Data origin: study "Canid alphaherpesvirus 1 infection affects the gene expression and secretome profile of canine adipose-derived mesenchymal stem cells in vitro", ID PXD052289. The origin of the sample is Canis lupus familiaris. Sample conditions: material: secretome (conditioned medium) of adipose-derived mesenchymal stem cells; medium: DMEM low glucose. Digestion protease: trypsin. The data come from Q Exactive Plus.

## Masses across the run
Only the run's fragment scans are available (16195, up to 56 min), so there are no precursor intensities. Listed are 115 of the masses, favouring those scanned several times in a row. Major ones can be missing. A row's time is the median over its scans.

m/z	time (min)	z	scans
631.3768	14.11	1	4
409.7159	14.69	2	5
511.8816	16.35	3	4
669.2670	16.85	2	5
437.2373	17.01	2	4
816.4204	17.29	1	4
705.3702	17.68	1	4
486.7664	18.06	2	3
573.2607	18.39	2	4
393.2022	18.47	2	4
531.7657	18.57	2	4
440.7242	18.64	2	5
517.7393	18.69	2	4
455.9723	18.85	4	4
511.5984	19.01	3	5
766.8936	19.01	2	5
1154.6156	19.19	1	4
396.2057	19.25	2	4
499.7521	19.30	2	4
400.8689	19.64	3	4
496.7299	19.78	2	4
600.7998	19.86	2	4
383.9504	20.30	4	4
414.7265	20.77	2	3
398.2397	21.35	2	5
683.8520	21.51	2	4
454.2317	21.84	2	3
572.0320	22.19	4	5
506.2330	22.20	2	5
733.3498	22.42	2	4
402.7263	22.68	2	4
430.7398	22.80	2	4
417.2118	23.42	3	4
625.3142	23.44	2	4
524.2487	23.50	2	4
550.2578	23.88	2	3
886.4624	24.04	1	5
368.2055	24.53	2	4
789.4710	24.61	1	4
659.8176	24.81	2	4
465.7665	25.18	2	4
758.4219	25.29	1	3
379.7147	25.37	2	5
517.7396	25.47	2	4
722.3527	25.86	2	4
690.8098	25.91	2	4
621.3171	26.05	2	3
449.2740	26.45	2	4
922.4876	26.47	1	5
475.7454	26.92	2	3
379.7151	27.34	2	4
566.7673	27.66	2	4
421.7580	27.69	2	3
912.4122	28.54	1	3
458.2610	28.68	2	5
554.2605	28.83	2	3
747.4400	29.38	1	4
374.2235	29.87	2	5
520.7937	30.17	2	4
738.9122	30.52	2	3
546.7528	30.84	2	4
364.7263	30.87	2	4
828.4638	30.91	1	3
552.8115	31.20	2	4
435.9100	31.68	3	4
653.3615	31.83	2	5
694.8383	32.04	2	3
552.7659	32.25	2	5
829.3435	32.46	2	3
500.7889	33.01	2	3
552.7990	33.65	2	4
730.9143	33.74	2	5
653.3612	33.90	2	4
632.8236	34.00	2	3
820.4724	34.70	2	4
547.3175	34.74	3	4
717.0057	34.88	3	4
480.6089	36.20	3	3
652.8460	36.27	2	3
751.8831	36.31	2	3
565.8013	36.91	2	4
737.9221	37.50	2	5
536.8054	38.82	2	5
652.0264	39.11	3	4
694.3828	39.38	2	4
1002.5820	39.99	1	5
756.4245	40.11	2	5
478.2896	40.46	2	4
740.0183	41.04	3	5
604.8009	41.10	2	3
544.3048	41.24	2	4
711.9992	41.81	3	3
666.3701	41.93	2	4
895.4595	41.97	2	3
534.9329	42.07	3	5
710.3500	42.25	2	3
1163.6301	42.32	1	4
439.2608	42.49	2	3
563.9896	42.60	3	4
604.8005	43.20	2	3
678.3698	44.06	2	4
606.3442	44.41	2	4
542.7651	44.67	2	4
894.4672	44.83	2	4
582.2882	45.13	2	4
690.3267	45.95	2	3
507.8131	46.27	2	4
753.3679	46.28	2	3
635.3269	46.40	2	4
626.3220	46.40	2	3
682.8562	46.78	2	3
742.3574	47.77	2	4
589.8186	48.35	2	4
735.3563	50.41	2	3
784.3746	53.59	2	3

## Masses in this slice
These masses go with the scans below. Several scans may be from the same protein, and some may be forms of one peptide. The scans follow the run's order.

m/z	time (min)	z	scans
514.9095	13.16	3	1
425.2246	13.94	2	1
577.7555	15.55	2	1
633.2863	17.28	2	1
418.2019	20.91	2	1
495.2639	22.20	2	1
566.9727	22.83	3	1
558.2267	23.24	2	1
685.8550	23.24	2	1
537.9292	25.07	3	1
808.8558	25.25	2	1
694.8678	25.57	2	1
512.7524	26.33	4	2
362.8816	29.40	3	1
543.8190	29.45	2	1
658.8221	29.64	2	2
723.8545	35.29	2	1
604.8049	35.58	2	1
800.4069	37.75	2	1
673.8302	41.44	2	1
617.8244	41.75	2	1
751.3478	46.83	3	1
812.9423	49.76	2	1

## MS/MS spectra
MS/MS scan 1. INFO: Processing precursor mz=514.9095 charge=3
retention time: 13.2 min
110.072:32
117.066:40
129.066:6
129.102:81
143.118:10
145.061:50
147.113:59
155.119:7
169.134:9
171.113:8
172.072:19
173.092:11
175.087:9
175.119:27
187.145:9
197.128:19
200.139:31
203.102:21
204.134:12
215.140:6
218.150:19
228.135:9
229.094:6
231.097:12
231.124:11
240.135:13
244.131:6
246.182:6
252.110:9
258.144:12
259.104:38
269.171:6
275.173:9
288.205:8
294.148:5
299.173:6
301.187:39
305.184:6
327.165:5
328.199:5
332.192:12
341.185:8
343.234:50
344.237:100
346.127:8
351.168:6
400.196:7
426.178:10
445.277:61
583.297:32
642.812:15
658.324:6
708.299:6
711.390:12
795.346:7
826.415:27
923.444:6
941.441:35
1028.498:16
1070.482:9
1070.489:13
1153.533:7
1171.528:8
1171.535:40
Peaks accounted for: 147.113 is y(1), 218.150 is y(2), 332.192 is y(3), 583.297 is y(5), 711.390 is y(6), 826.415 is y(7), 941.441 is y(8), 1070.489 is y(9), 1171.535 is y(10), 642.812 is y(11)²⁺, 145.061 is b(2), 259.104 is b(3), 129.102 is y(1)-H2O, 200.139 is y(2)-H2O, 1153.533 is y(10)-H2O, 117.066 is a(2), 346.127 is internal-TED, 110.072 is H immonium
Leading candidate: SGNLTEDDKHNNAK
Conf.: 0.99
From: Plastin-3 (PLS3, A0A8I3P7Y0)

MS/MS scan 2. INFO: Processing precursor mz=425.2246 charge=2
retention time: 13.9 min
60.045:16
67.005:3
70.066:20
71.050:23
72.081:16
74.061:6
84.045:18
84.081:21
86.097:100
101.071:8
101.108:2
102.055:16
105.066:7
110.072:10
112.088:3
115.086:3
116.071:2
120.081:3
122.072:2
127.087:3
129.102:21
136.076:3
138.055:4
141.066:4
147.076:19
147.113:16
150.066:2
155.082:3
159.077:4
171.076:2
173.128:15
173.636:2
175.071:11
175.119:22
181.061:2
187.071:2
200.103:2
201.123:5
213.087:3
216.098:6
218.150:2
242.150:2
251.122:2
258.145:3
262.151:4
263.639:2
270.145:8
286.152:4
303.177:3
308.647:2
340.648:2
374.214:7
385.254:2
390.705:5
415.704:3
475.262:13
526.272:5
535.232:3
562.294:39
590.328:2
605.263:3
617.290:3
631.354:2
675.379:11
Peaks accounted for: 175.119 is y(1), 303.177 is y(2), 374.214 is y(3), 475.262 is y(4), 562.294 is y(5), 675.379 is y(6), 175.071 is b(2), 286.152 is y(2)-NH3, 270.145 is b(3)-H2O, 60.045 is a(1), 147.076 is a(2), 173.128 is internal-SL-CO, 200.103 is internal-AQ, 201.123 is internal-SL, 74.061 is T immonium, 84.045 is Q-NH3 immonium, 86.097 is L/I immonium, 101.071 is Q immonium, 112.088 is R-NH3 immonium
Leading candidate: SSLSTAQR
Conf.: 0.99
From: Metalloproteinase inhibitor 1 (TIMP1, P81546)

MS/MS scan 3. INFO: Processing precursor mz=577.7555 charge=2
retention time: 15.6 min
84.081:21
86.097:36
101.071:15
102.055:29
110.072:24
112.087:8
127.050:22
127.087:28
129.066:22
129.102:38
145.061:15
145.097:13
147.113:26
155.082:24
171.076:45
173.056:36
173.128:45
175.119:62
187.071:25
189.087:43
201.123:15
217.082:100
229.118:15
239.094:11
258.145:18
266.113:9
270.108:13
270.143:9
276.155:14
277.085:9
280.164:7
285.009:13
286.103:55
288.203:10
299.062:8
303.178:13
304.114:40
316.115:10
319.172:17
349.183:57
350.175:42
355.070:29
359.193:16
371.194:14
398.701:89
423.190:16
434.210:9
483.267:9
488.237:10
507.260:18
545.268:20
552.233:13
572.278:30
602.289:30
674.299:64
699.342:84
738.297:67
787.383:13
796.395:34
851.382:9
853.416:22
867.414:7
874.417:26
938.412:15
Peaks accounted for: 175.119 is y(1), 319.172 is y(3), 545.268 is y(5), 602.289 is y(6), 699.342 is y(7), 350.175 is y(7)²⁺, 796.395 is y(8), 398.701 is y(8)²⁺, 853.416 is y(9), 173.056 is b(2), 145.061 is a(2), 102.055 is E immonium, 112.087 is R-NH3 immonium
Leading candidate: GDEGPPGPEGSR
Conf.: 0.99
From: Collagen alpha-1(VI) chain (COL6A1, A0A8C0Z1U8)

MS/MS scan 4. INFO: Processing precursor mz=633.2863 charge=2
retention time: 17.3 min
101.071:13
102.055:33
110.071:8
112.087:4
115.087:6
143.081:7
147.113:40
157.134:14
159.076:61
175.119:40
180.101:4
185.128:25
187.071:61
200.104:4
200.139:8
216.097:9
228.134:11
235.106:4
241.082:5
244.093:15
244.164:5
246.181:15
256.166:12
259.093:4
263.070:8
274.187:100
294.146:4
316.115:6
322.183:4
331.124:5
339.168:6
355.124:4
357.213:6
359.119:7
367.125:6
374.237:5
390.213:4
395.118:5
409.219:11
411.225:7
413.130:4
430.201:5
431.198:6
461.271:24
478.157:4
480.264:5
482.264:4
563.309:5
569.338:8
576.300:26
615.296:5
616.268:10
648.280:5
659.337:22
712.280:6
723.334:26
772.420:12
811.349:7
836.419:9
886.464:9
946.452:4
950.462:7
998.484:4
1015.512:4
Peaks accounted for: 147.113 is y(1), 246.181 is y(2), 374.237 is y(3), 461.271 is y(4), 576.300 is y(5), 723.334 is y(6), 836.419 is y(7), 950.462 is y(8), 187.071 is b(2), 316.115 is b(3), 357.213 is y(3)-NH3, 659.337 is y(6)-CH4SO, 772.420 is y(7)-CH4SO, 886.464 is y(8)-CH4SO, 1015.512 is y(9)-CH4SO, 413.130 is b(4)-NH3, 159.076 is a(2), 331.124 is internal-DSQ, 478.157 is internal-M(ox)DSQ, 101.071 is Q immonium, 102.055 is E immonium
Leading candidate: GEENLM(ox)DSQVK
Conf.: 0.99
From: T-complex protein 1 subunit theta (CCT8, A0A8I3P949)

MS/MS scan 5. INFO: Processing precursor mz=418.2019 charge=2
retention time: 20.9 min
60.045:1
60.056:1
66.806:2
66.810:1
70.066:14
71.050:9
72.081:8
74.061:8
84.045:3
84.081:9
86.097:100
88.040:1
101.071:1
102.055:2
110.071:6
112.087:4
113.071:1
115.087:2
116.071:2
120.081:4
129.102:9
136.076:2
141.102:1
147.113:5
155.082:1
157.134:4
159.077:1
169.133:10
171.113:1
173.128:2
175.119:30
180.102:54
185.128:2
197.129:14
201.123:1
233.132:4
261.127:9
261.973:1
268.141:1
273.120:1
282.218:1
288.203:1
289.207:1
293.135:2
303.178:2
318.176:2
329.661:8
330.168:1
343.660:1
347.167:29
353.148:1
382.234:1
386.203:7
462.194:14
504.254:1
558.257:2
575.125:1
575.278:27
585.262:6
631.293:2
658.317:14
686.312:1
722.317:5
Peaks accounted for: 175.119 is y(1), 347.167 is y(3), 462.194 is y(4), 575.278 is y(5), 722.317 is y(6), 261.127 is b(2), 273.120 is y(2)-NH3, 558.257 is y(5)-NH3, 658.317 is y(6)-CH4SO, 353.148 is y(6)-NH3²⁺, 197.129 is b(2)-CH4SO, 233.132 is a(2), 386.203 is parent-CH4SO²⁺, 86.097 is L/I immonium, 88.040 is D immonium, 112.087 is R-NH3 immonium
Leading candidate: LM(ox)LDGDR
Conf.: 0.99
From: Plastin-3 (PLS3, A0A8I3P7Y0)

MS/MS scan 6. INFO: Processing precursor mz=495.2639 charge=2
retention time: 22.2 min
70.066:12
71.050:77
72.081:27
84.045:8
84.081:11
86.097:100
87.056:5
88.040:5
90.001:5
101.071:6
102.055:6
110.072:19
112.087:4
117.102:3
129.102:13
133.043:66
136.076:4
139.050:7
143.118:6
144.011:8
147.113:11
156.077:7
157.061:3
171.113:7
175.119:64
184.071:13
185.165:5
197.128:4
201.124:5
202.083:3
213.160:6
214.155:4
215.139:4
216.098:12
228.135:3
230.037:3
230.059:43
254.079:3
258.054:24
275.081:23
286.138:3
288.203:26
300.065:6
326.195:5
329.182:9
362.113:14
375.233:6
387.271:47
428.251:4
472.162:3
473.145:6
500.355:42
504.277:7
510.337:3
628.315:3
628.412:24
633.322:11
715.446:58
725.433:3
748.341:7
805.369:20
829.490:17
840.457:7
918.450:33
Peaks accounted for: 175.119 is y(1), 288.203 is y(2), 387.271 is y(3), 500.355 is y(4), 628.412 is y(5), 715.446 is y(6), 829.490 is y(7), 275.081 is b(2), 362.113 is b(3), 258.054 is b(2)-NH3, 472.162 is b(4)-H2O, 473.145 is b(4)-NH3, 133.043 is a(1), 184.071 is internal-NS-H2O, 185.165 is internal-IV-CO, 202.083 is internal-NS, 213.160 is internal-IV, 216.098 is internal-SQ, 329.182 is internal-SQI, 428.251 is internal-SQIV, 72.081 is V immonium, 84.045 is Q-NH3 immonium, 86.097 is L/I immonium, 87.056 is N immonium, 101.071 is Q immonium, 112.087 is R-NH3 immonium
Leading candidate: C(cam)NSQIVIR
Conf.: 0.99
From: Metalloproteinase inhibitor 1 (TIMP1, P81546)

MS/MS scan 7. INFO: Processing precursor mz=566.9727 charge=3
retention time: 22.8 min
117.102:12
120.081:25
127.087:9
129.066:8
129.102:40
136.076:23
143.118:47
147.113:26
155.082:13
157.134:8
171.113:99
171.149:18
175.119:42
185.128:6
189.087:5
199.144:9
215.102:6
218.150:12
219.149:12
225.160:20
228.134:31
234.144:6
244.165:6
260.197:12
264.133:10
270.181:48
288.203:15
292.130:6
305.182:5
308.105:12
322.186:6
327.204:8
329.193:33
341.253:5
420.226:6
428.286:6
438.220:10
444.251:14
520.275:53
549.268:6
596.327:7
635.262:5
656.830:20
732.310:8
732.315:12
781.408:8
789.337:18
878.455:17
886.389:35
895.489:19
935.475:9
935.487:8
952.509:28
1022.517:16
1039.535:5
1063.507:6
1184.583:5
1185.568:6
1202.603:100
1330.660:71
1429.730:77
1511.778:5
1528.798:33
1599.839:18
Peaks accounted for: 175.119 is y(1), 329.193 is y(3), 895.489 is y(8), 952.509 is y(9), 1039.535 is y(10), 520.275 is y(10)²⁺, 1202.603 is y(11), 1330.660 is y(12), 1429.730 is y(13), 1528.798 is y(14), 1599.839 is y(15), 171.113 is b(2), 270.181 is b(3), 596.327 is y(5)-NH3, 781.408 is y(7)-NH3, 878.455 is y(8)-NH3, 935.475 is y(9)-NH3, 1022.517 is y(10)-NH3, 1184.583 is y(11)-H2O, 1185.568 is y(11)-NH3, 656.830 is y(12)-H2O²⁺, 1511.778 is y(14)-NH3, 143.118 is a(2), 127.087 is internal-GP-CO, 155.082 is internal-GP, 171.149 is internal-VV-CO, 199.144 is internal-VV, 228.134 is internal-VQ, 264.133 is internal-QY-CO, 292.130 is internal-QY, 327.204 is internal-VVQ, 136.076 is Y immonium
Leading candidate: VAVVQYSGPGQQRPGR
Conf.: 0.99
From: Collagen alpha-1(VI) chain (COL6A1, A0A8C0Z1U8)

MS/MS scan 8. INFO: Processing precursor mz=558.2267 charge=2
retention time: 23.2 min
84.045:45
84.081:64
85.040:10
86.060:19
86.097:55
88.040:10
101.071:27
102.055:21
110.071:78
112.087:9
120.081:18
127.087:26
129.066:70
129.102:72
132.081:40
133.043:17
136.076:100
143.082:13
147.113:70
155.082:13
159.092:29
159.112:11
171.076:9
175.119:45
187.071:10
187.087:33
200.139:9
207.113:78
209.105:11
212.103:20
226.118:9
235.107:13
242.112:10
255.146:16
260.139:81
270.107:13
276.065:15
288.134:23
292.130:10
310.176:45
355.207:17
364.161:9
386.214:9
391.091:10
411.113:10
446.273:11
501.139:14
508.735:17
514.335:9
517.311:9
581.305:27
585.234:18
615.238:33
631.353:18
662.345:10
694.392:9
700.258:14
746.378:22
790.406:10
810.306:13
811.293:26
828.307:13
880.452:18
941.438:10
Peaks accounted for: 147.113 is y(1), 310.176 is y(2), 585.234 is y(4), 700.258 is y(5), 288.134 is b(2), 129.102 is y(1)-H2O, 810.306 is y(6)-H2O, 811.293 is y(6)-NH3, 260.139 is a(2), 391.091 is internal-DC(cam)D, 84.045 is Q-NH3 immonium, 84.081 is K-NH3 immonium, 88.040 is D immonium, 101.071 is Q immonium, 133.043 is C(cam) immonium, 136.076 is Y immonium, 159.092 is W immonium
Leading candidate: TWQDC(cam)DYK
Conf.: 0.99
From: Thiol proteinase inhibitor (A0A8C0SVC3)

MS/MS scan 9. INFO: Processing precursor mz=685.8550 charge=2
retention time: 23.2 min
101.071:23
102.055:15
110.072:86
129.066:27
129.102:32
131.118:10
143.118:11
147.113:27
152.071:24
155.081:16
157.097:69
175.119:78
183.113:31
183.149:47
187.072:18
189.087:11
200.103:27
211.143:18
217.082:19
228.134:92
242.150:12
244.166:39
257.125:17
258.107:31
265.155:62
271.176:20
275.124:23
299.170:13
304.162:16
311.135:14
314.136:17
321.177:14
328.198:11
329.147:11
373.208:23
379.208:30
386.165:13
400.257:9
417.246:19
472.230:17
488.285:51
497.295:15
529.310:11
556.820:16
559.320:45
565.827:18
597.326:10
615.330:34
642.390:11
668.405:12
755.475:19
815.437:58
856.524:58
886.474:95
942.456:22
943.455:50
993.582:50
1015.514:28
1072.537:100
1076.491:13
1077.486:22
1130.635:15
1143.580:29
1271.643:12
Peaks accounted for: 175.119 is y(1), 304.162 is y(2), 417.246 is y(3), 488.285 is y(4), 559.320 is y(5), 815.437 is y(7), 886.474 is y(8), 1015.514 is y(9), 1072.537 is y(10), 1143.580 is y(11), 1271.643 is y(13), 157.097 is b(2), 228.134 is b(3), 299.170 is b(4), 129.102 is a(2), 271.176 is a(4), 200.103 is internal-GAA, 257.125 is internal-GAAG, 258.107 is internal-AGE, 311.135 is internal-EAQ-H2O, 329.147 is internal-EAQ, 386.165 is internal-GEAQ, 101.071 is Q immonium, 102.055 is E immonium
Leading candidate: VGAAGEAQQAALER
Conf.: 0.99
From: EMILIN-1 (EMILIN1, A0A8C0MHZ2)
Probable co-eluting peptide: IQHHTLLASPVR/2 at m/z 686.40, with 242.150 is b(2), 379.208 is b(3), 529.310 is y(5), 642.390 is y(6), 755.475 is y(7), 856.524 is y(8), 993.582 is y(9), 1130.635 is y(10)

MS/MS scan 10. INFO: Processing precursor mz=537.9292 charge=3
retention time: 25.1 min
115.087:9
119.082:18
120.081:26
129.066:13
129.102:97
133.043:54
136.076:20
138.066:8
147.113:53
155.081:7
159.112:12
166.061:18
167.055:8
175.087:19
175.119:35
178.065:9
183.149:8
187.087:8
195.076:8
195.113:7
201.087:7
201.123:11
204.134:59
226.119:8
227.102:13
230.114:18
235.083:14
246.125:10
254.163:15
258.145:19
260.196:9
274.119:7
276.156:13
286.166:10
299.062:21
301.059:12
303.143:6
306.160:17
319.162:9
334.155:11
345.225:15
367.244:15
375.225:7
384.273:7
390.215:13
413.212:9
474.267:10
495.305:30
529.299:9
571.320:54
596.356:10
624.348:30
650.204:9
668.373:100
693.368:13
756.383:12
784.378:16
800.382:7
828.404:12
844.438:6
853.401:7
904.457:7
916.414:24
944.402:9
Peaks accounted for: 175.119 is y(1), 345.225 is y(3), 474.267 is y(4), 571.320 is y(5), 286.166 is y(5)²⁺, 668.373 is y(6), 828.404 is y(7), 254.163 is b(2), 367.244 is b(3), 495.305 is b(4), 624.348 is b(5), 784.378 is b(6), 944.402 is b(7), 596.356 is a(5), 756.383 is a(6), 916.414 is a(7), 133.043 is C(cam) immonium
Leading candidate: RPLQEC(cam)C(cam)PPELGR
Conf.: 0.99
From: EMILIN-1 (EMILIN1, A0A8C0MHZ2)

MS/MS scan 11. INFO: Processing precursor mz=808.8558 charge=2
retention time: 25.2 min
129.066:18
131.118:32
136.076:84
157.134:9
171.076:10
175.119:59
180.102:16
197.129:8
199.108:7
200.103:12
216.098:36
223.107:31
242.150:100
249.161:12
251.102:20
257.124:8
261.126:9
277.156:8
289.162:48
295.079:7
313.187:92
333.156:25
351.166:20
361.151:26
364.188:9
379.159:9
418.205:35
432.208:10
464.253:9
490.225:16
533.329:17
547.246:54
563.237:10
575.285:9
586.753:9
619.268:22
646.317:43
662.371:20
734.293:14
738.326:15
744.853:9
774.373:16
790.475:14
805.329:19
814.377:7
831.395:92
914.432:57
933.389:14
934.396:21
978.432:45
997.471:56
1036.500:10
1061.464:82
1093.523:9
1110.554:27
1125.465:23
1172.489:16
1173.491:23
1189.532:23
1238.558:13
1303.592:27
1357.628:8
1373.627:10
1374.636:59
Peaks accounted for: 175.119 is y(1), 289.162 is y(2), 418.205 is y(3), 547.246 is y(4), 646.317 is y(5), 774.373 is y(6), 831.395 is y(7), 978.432 is y(8), 1125.465 is y(9), 563.237 is y(9)²⁺, 1238.558 is y(10), 129.066 is b(2), 216.098 is b(3), 379.159 is b(4), 814.377 is y(7)-NH3, 914.432 is y(8)-CH4SO, 1061.464 is y(9)-CH4SO, 361.151 is b(4)-H2O, 575.285 is b(6)-CH4SO, 351.166 is a(4), 364.188 is internal-SYL, 136.076 is Y immonium
Leading candidate: GASYLM(ox)M(ox)GQVEENR
Conf.: 0.99
From: Procollagen C-endopeptidase enhancer (PCOLCE, A0A8C0SJ81)
Probable co-eluting peptide: IQALQQQADEAEDR/2 at m/z 807.89, with 242.150 is b(2), 313.187 is b(3), 490.225 is y(4), 619.268 is y(5), 734.293 is y(6), 805.329 is y(7), 933.389 is y(8), 1373.627 is y(12)

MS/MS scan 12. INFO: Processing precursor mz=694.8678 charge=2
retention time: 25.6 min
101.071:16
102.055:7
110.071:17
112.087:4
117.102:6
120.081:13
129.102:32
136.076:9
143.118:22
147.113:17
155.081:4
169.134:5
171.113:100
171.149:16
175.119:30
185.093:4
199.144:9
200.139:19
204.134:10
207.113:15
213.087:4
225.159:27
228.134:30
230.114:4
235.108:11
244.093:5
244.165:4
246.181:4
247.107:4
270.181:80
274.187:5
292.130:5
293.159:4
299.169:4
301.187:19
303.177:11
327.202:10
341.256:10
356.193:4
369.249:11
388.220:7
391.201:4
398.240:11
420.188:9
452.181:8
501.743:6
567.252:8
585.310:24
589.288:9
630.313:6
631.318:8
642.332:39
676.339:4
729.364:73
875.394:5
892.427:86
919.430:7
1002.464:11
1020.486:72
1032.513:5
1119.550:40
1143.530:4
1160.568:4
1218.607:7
Compared with scan 7, the neutral mass is about 310.18 Da lighter. Shared peaks include that scan's b(2), b(3) and y(1). Moved by the same mass: scan 7's y(8) to 585.310 (y(5) here), y(9) to 642.332 (y(6) here), y(10) to 729.364 (y(7) here), y(11) to 892.427 (y(8) here), y(12) to 1020.486 (y(9) here).
Peaks accounted for: 175.119 is y(1), 303.177 is y(2), 585.310 is y(5), 642.332 is y(6), 729.364 is y(7), 892.427 is y(8), 1020.486 is y(9), 1119.550 is y(10), 171.113 is b(2), 270.181 is b(3), 369.249 is b(4), 875.394 is y(8)-NH3, 501.743 is y(9)-H2O²⁺, 143.118 is a(2), 341.256 is a(4), 155.081 is internal-GP, 171.149 is internal-VV-CO, 199.144 is internal-VV, 200.139 is internal-VQ-CO, 228.134 is internal-VQ, 292.130 is internal-QY, 327.202 is internal-VVQ, 391.201 is internal-VQY, 398.240 is internal-AVVQ, 101.071 is Q immonium, 112.087 is R-NH3 immonium, 136.076 is Y immonium
Leading candidate: VAVVQYSGPGQQR
Conf.: 0.99
From: Collagen alpha-1(VI) chain (COL6A1, A0A8C0Z1U8)

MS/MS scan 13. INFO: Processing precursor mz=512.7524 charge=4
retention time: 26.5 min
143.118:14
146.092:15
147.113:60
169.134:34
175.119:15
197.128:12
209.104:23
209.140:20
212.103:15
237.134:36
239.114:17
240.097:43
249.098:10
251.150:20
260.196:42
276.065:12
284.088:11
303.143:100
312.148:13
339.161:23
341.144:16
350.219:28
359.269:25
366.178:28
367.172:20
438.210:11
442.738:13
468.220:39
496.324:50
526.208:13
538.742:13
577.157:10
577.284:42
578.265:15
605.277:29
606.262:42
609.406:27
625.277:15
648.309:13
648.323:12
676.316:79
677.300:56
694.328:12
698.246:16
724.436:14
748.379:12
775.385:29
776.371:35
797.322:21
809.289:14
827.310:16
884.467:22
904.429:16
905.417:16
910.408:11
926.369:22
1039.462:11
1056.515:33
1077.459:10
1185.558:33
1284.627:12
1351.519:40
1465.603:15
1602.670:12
Peaks accounted for: no ion series assigned
Leading candidate: none found

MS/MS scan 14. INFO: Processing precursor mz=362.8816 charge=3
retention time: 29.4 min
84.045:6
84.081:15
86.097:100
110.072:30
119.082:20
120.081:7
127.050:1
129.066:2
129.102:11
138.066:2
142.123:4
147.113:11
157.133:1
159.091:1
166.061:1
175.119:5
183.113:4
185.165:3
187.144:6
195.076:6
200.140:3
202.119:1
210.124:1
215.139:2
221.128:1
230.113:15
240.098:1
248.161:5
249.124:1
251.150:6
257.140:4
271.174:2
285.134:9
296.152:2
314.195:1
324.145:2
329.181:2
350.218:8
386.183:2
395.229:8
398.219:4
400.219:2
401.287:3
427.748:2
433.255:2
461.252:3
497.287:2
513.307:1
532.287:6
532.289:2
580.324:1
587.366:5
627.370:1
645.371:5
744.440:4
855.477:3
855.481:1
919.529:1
Peaks accounted for: 147.113 is y(1), 248.161 is y(2), 395.229 is y(3), 532.287 is y(4), 645.371 is y(5), 744.440 is y(6), 215.139 is b(2), 129.102 is y(1)-H2O, 855.477 is y(7)-NH3, 427.748 is y(7)-H2O²⁺, 187.144 is a(2), 202.119 is internal-TQ-CO, 221.128 is internal-FT-CO, 230.113 is internal-TQ, 249.124 is internal-FT, 251.150 is internal-IH, 257.140 is internal-HF-CO, 285.134 is internal-HF, 329.181 is internal-TQV, 350.218 is internal-VIH, 386.183 is internal-HFT, 398.219 is internal-IHF, 497.287 is internal-VIHF, 84.045 is Q-NH3 immonium, 84.081 is K-NH3 immonium, 86.097 is L/I immonium, 110.072 is H immonium, 120.081 is F immonium
Leading candidate: ITQVIHFTK
Conf.: 0.99
From: C4a anaphylatoxin (LOC481722, A0A8P0PB17)

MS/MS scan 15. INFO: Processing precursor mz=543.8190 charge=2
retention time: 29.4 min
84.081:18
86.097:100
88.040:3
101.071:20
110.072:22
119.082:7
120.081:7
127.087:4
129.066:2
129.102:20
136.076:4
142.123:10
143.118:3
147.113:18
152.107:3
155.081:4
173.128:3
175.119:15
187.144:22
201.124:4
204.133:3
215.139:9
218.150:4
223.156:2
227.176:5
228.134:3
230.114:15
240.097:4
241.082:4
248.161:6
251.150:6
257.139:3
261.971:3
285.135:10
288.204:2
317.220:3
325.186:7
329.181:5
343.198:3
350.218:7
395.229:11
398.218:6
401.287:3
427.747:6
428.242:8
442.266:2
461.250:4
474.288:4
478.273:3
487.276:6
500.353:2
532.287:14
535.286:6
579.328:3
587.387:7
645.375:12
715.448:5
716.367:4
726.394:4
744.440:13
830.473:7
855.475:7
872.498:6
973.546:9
The same neutral mass as scan 14, at another charge and at about the same time. Recurring here: that scan's b(2), y(1), y(2), y(3), y(4), y(5) and y(6).
Peaks accounted for: 147.113 is y(1), 248.161 is y(2), 395.229 is y(3), 532.287 is y(4), 645.375 is y(5), 744.440 is y(6), 872.498 is y(7), 973.546 is y(8), 487.276 is y(8)²⁺, 215.139 is b(2), 343.198 is b(3), 442.266 is b(4), 129.102 is y(1)-H2O, 855.475 is y(7)-NH3, 427.747 is y(7)-H2O²⁺, 428.242 is y(7)-NH3²⁺, 478.273 is y(8)-H2O²⁺, 325.186 is b(3)-H2O, 187.144 is a(2), 223.156 is internal-IH-CO, 228.134 is internal-QV, 230.114 is internal-TQ, 251.150 is internal-IH, 257.139 is internal-HF-CO, 285.135 is internal-HF, 329.181 is internal-TQV, 350.218 is internal-VIH, 398.218 is internal-IHF, 84.081 is K-NH3 immonium, 86.097 is L/I immonium, 101.071 is Q immonium, 110.072 is H immonium, 120.081 is F immonium
Leading candidate: ITQVIHFTK
Conf.: 0.99
From: C4a anaphylatoxin (LOC481722, A0A8P0PB17)

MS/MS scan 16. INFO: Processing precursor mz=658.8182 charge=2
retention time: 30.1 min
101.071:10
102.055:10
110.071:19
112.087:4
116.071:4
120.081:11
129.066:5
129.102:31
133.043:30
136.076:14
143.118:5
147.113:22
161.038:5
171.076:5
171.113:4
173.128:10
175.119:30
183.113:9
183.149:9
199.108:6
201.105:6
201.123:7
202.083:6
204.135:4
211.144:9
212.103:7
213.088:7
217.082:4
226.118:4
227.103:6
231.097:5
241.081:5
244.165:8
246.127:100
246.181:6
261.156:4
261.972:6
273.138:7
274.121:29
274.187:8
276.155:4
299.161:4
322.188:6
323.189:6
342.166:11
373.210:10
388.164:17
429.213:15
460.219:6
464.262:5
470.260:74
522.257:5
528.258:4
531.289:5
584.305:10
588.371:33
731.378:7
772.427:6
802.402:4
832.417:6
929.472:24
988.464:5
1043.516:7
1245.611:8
Peaks accounted for: 147.113 is y(1), 276.155 is y(2), 373.210 is y(3), 470.260 is y(4), 584.305 is y(5), 731.378 is y(6), 832.417 is y(7), 929.472 is y(8), 1043.516 is y(9), 522.257 is y(9)²⁺, 274.121 is b(2), 388.164 is b(3), 129.102 is y(1)-H2O, 133.043 is a(1), 246.127 is a(2), 171.113 is internal-PT-CO, 199.108 is internal-PT, 212.103 is internal-NP, 227.103 is internal-PE, 460.219 is internal-NPTF, 102.055 is E immonium, 120.081 is F immonium
Leading candidate: C(cam)LNPTFNPPEK
Conf.: 0.99
From: Follistatin-related protein 1 (FSTL1, A0A8C0RGH3)

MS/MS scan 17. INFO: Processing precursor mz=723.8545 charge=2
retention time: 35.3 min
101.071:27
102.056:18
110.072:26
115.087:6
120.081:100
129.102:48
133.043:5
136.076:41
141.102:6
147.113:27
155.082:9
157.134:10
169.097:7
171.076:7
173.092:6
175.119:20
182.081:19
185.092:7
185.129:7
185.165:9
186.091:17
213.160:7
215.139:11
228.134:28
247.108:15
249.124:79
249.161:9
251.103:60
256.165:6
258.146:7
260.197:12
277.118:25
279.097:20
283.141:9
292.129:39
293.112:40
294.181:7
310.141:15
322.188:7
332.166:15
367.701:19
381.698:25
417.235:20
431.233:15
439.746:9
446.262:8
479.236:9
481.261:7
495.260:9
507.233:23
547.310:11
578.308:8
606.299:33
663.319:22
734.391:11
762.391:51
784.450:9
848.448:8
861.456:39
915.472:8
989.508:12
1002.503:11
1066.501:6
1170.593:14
Peaks accounted for: 182.081 is y(1), 310.141 is y(2), 1170.593 is y(11), 277.118 is b(2), 292.129 is y(2)-H2O, 293.112 is y(2)-NH3, 249.124 is a(2), 256.165 is internal-VGV, 283.141 is internal-PGQ, 507.233 is internal-PGQSH, 606.299 is internal-PGQSHV, 101.071 is Q immonium, 102.056 is E immonium, 110.072 is H immonium, 120.081 is F immonium, 136.076 is Y immonium
Leading candidate: FEPGQSHVGVVQY
Conf.: 0.40
From: Collagen alpha-1(VI) chain (COL6A1, A0A8C0Z1U8), if the peptide is right

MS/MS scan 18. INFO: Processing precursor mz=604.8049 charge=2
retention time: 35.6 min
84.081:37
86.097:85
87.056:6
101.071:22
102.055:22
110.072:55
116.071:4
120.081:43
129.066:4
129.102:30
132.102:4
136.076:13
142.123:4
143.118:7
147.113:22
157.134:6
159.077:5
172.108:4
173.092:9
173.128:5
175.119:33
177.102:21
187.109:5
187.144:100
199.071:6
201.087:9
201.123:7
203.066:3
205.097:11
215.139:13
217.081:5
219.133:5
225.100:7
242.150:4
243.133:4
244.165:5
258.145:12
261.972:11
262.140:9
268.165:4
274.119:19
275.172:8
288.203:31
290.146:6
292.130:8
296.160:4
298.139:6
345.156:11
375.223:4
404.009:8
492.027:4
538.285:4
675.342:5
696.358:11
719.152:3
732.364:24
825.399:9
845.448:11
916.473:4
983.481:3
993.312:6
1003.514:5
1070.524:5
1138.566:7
Peaks accounted for: 175.119 is y(1), 288.203 is y(2), 675.342 is y(6), 732.364 is y(7), 845.448 is y(8), 1003.514 is y(10), 205.097 is b(2), 292.130 is b(3), 274.119 is b(3)-H2O, 345.156 is b(4)-H2O, 177.102 is a(2), 242.150 is internal-ALG, 86.097 is L/I immonium, 87.056 is N immonium, 120.081 is F immonium
Leading candidate: GFSALGNASDIR isolated at M+1
Conf.: 0.90
From: Metalloproteinase inhibitor 1 (TIMP1, P81546)

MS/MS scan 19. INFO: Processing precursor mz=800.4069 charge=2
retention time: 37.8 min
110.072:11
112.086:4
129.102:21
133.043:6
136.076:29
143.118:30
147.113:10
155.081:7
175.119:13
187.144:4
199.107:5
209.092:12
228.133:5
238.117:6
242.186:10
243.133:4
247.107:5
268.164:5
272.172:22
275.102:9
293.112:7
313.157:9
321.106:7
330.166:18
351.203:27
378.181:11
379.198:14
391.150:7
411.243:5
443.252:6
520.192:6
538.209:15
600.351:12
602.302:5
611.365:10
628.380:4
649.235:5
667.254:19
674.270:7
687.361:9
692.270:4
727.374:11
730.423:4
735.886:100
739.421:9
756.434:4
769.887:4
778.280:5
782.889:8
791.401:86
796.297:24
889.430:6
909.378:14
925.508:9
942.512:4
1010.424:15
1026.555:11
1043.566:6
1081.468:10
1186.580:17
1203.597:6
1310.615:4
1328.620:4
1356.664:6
Peaks accounted for: 175.119 is y(1), 272.172 is y(2), 628.380 is y(5), 756.434 is y(6), 942.512 is y(7), 1043.566 is y(8), 1203.597 is y(9), 602.302 is y(9)²⁺, 687.361 is y(11)²⁺, 735.886 is y(12)²⁺, 1328.620 is b(11), 411.243 is y(3)-NH3, 611.365 is y(5)-NH3, 739.421 is y(6)-NH3, 925.508 is y(7)-NH3, 1026.555 is y(8)-NH3, 1186.580 is y(9)-NH3, 1356.664 is y(11)-NH3, 727.374 is y(12)-NH3²⁺, 209.092 is b(2)-H2O, 379.198 is b(4)-H2O, 1310.615 is b(11)-H2O, 199.107 is a(2), 791.401 is parent-H2O²⁺, 155.081 is internal-PG, 268.164 is internal-PGI, 112.086 is R-NH3 immonium, 133.043 is C(cam) immonium
Leading candidate: EPGIC(cam)TWQSLRPR
Conf.: 0.99
From: Metalloproteinase inhibitor 1 (TIMP1, P81546)

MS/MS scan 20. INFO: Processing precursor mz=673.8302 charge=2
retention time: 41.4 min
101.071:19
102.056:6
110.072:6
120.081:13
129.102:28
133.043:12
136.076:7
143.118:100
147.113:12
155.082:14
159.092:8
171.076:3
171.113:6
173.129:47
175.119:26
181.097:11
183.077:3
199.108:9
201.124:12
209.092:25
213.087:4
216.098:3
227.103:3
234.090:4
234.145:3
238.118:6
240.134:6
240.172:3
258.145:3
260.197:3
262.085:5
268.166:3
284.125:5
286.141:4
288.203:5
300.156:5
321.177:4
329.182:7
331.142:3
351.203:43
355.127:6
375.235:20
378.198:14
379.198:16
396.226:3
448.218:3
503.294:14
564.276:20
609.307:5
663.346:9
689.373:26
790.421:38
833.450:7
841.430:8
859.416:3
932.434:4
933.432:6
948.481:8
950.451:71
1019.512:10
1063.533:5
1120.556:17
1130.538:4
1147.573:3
Compared with scan 19, this peptide measures about 253.15 Da lighter. The peaks in common include scan 19's y(1). Moved by the same mass, divided by the ion's charge: scan 19's y(5) to 375.235 (y(3) here), y(7) to 689.373 (y(5) here), y(8) to 790.421 (y(6) here), y(9) to 950.451 (y(7) here), y(12)²⁺ to 609.307 (y(10)²⁺ here).
Peaks accounted for: 175.119 is y(1), 288.203 is y(2), 375.235 is y(3), 503.294 is y(4), 689.373 is y(5), 790.421 is y(6), 950.451 is y(7), 1063.533 is y(8), 1120.556 is y(9), 609.307 is y(10)²⁺, 227.103 is b(2), 284.125 is b(3), 932.434 is y(7)-H2O, 933.432 is y(7)-NH3, 209.092 is b(2)-H2O, 379.198 is b(4)-H2O, 102.056 is a(1), 199.108 is a(2), 268.166 is internal-PGI, 329.182 is internal-QSL, 331.142 is internal-GIC(cam), 101.071 is Q immonium, 133.043 is C(cam) immonium, 159.092 is W immonium
Leading candidate: EPGIC(cam)TWQSLR
Conf.: 0.99
From: Metalloproteinase inhibitor 1 (TIMP1, P81546)

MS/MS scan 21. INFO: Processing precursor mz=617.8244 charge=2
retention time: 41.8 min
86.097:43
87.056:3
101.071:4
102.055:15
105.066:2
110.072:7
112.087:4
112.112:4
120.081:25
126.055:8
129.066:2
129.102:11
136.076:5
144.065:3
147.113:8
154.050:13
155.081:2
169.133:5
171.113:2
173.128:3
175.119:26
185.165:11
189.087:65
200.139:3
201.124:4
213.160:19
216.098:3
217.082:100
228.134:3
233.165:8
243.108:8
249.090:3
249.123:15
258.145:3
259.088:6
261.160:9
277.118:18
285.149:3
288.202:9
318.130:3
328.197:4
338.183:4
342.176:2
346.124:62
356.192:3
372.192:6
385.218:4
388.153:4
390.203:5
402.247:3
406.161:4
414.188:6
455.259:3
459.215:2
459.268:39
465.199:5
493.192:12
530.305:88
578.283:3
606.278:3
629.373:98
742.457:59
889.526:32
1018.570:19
Peaks accounted for: 175.119 is y(1), 288.202 is y(2), 402.247 is y(3), 459.268 is y(4), 530.305 is y(5), 629.373 is y(6), 742.457 is y(7), 889.526 is y(8), 1018.570 is y(9), 217.082 is b(2), 346.124 is b(3), 493.192 is b(4), 606.278 is b(5), 385.218 is y(3)-NH3, 189.087 is a(2), 318.130 is a(3), 465.199 is a(4), 578.283 is a(5), 101.071 is internal-AG-CO, 129.066 is internal-AG, 171.113 is internal-VA, 185.165 is internal-LV-CO, 200.139 is internal-NL-CO, 213.160 is internal-LV, 228.134 is internal-NL, 233.165 is internal-FL-CO, 243.108 is internal-AGN, 249.123 is internal-EF-CO, 261.160 is internal-FL, 277.118 is internal-EF, 342.176 is internal-VAGN, 356.192 is internal-AGNL, 372.192 is internal-EFL-H2O, 388.153 is internal-EEF-H2O, 390.203 is internal-EFL, 406.161 is internal-EEF, 86.097 is L/I immonium, 87.056 is N immonium, 102.055 is E immonium, 112.087 is R-NH3 immonium, 120.081 is F immonium
Leading candidate: SEEFLVAGNLR
Conf.: 0.99
From: Metalloproteinase inhibitor 1 (TIMP1, P81546)

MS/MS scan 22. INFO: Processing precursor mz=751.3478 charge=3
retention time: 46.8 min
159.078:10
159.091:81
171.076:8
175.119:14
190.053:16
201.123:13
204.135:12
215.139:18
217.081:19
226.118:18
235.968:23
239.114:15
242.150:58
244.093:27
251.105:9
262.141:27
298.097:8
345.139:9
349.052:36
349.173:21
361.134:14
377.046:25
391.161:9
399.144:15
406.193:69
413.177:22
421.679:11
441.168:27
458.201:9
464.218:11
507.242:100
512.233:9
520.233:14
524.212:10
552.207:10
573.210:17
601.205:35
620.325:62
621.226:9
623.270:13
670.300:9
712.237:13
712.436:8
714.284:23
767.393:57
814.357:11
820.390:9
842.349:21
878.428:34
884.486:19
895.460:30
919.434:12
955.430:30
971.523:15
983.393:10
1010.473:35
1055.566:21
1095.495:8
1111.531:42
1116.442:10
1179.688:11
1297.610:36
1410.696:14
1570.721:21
Peaks accounted for: 262.141 is y(2), 349.173 is y(3), 406.193 is y(4), 507.242 is y(5), 620.325 is y(6), 767.393 is y(7), 895.460 is y(8), 1010.473 is y(9), 1111.531 is y(10), 1297.610 is y(11), 1410.696 is y(12), 1570.721 is y(13), 242.150 is b(2), 842.349 is b(7), 421.679 is b(7)²⁺, 955.430 is b(8), 878.428 is y(8)-NH3, 670.300 is b(11)-H2O²⁺, 814.357 is a(7), 159.078 is internal-TG, 215.139 is internal-LT, 217.081 is internal-DT, 239.114 is internal-TH, 244.093 is internal-DQ, 298.097 is internal-HC(cam), 345.139 is internal-TDQ, 361.134 is internal-TGSD, 391.161 is internal-DQF, 399.144 is internal-THC(cam), 512.233 is internal-THC(cam)L, 159.091 is W immonium
Leading candidate: LQSDTHC(cam)LWTDQFLTGSDK
Conf.: 0.99
From: a variant or close relative of Metalloproteinase inhibitor 1 (TIMP1, P81546)

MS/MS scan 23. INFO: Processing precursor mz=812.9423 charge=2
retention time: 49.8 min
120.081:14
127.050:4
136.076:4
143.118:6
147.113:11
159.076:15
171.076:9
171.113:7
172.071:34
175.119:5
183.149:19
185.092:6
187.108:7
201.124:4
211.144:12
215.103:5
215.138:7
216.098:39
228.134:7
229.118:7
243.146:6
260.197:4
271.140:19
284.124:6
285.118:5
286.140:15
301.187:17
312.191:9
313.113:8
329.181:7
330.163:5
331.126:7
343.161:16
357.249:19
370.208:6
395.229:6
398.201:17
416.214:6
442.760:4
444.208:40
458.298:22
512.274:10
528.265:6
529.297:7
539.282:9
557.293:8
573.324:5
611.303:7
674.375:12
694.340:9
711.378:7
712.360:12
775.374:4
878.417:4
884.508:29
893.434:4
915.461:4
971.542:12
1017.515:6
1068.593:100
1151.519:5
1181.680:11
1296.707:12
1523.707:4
Peaks accounted for: 147.113 is y(1), 260.197 is y(2), 357.249 is y(3), 458.298 is y(4), 573.324 is y(5), 674.375 is y(6), 884.508 is y(8), 442.760 is y(8)²⁺, 971.542 is y(9), 1068.593 is y(10), 1181.680 is y(11), 1296.707 is y(12), 159.076 is b(2), 216.098 is b(3), 329.181 is b(4), 444.208 is b(5), 557.293 is b(6), 539.282 is b(6)-H2O, 301.187 is a(4), 416.214 is a(5), 529.297 is a(6), 143.118 is internal-GL-CO, 171.113 is internal-GL, 183.149 is internal-LP-CO, 185.092 is internal-PS, 201.124 is internal-LD-CO, 211.144 is internal-LP, 215.138 is internal-IT, 228.134 is internal-GGL, 229.118 is internal-LD, 286.140 is internal-GLD, 312.191 is internal-PIT, 330.163 is internal-ITD, 343.161 is internal-GGLD, 395.229 is internal-LPSP, 528.265 is internal-PITDT, 611.303 is internal-PSPITD
Leading candidate: TGGLDLPSPITDTPLK
Conf.: 0.99
From: Procollagen C-endopeptidase enhancer (PCOLCE, A0A8C0SJ81)

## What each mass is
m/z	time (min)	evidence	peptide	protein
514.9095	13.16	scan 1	SGNLTEDDKHNNAK	PLS3
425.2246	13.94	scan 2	SSLSTAQR	TIMP1
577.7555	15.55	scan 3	GDEGPPGPEGSR	COL6A1
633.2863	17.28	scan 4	GEENLM(ox)DSQVK	CCT8
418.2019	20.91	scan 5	LM(ox)LDGDR	PLS3
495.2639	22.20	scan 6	C(cam)NSQIVIR	TIMP1
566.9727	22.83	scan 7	VAVVQYSGPGQQRPGR	COL6A1
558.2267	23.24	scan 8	TWQDC(cam)DYK	Thiol proteinase inhibitor (A0A8C0SVC3)
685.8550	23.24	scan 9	VGAAGEAQQAALER	EMILIN1
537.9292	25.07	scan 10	RPLQEC(cam)C(cam)PPELGR	EMILIN1
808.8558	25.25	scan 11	GASYLM(ox)M(ox)GQVEENR	PCOLCE
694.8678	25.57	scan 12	VAVVQYSGPGQQR	COL6A1
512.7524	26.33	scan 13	no label	-
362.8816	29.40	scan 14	ITQVIHFTK	C4a anaphylatoxin (A0A8P0PB17)
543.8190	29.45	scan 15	ITQVIHFTK	C4a anaphylatoxin (A0A8P0PB17)
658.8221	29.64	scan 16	C(cam)LNPTFNPPEK	FSTL1
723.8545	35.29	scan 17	FEPGQSHVGVVQY (only a guess)	COL6A1, if the peptide is right
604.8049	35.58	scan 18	GFSALGNASDIR isolated at M+1	TIMP1
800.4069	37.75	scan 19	EPGIC(cam)TWQSLRPR	TIMP1
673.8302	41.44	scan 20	EPGIC(cam)TWQSLR	TIMP1
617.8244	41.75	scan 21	SEEFLVAGNLR	TIMP1
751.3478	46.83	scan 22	LQSDTHC(cam)LWTDQFLTGSDK	a variant or close relative of TIMP1
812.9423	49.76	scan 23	TGGLDLPSPITDTPLK	PCOLCE

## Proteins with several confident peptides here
- Scans 1 and 5: 2 peptides of Plastin-3 (PLS3, A0A8I3P7Y0). These scans cover residues 60-66 and 583-596 of its 664 residues.
- Scans 2, 6, 18, 19, 20, 21 and 22: 7 peptides of Metalloproteinase inhibitor 1 (TIMP1, P81546) or of its close relatives.
- Scans 3, 7 and 12: 3 peptides of Collagen alpha-1(VI) chain (COL6A1, A0A8C0Z1U8). These scans cover residues 478-489 and 871-886 of its 1026 residues. Scan 17 may belong here too.
- Scans 9 and 10: 2 peptides of EMILIN-1 (EMILIN1, A0A8C0MHZ2). These scans cover residues 353-365 and 526-539 of its 1021 residues.
- Scans 11 and 23: 2 peptides of Procollagen C-endopeptidase enhancer (PCOLCE, A0A8C0SJ81). These scans cover residues 375-390 and 404-417 of its 458 residues.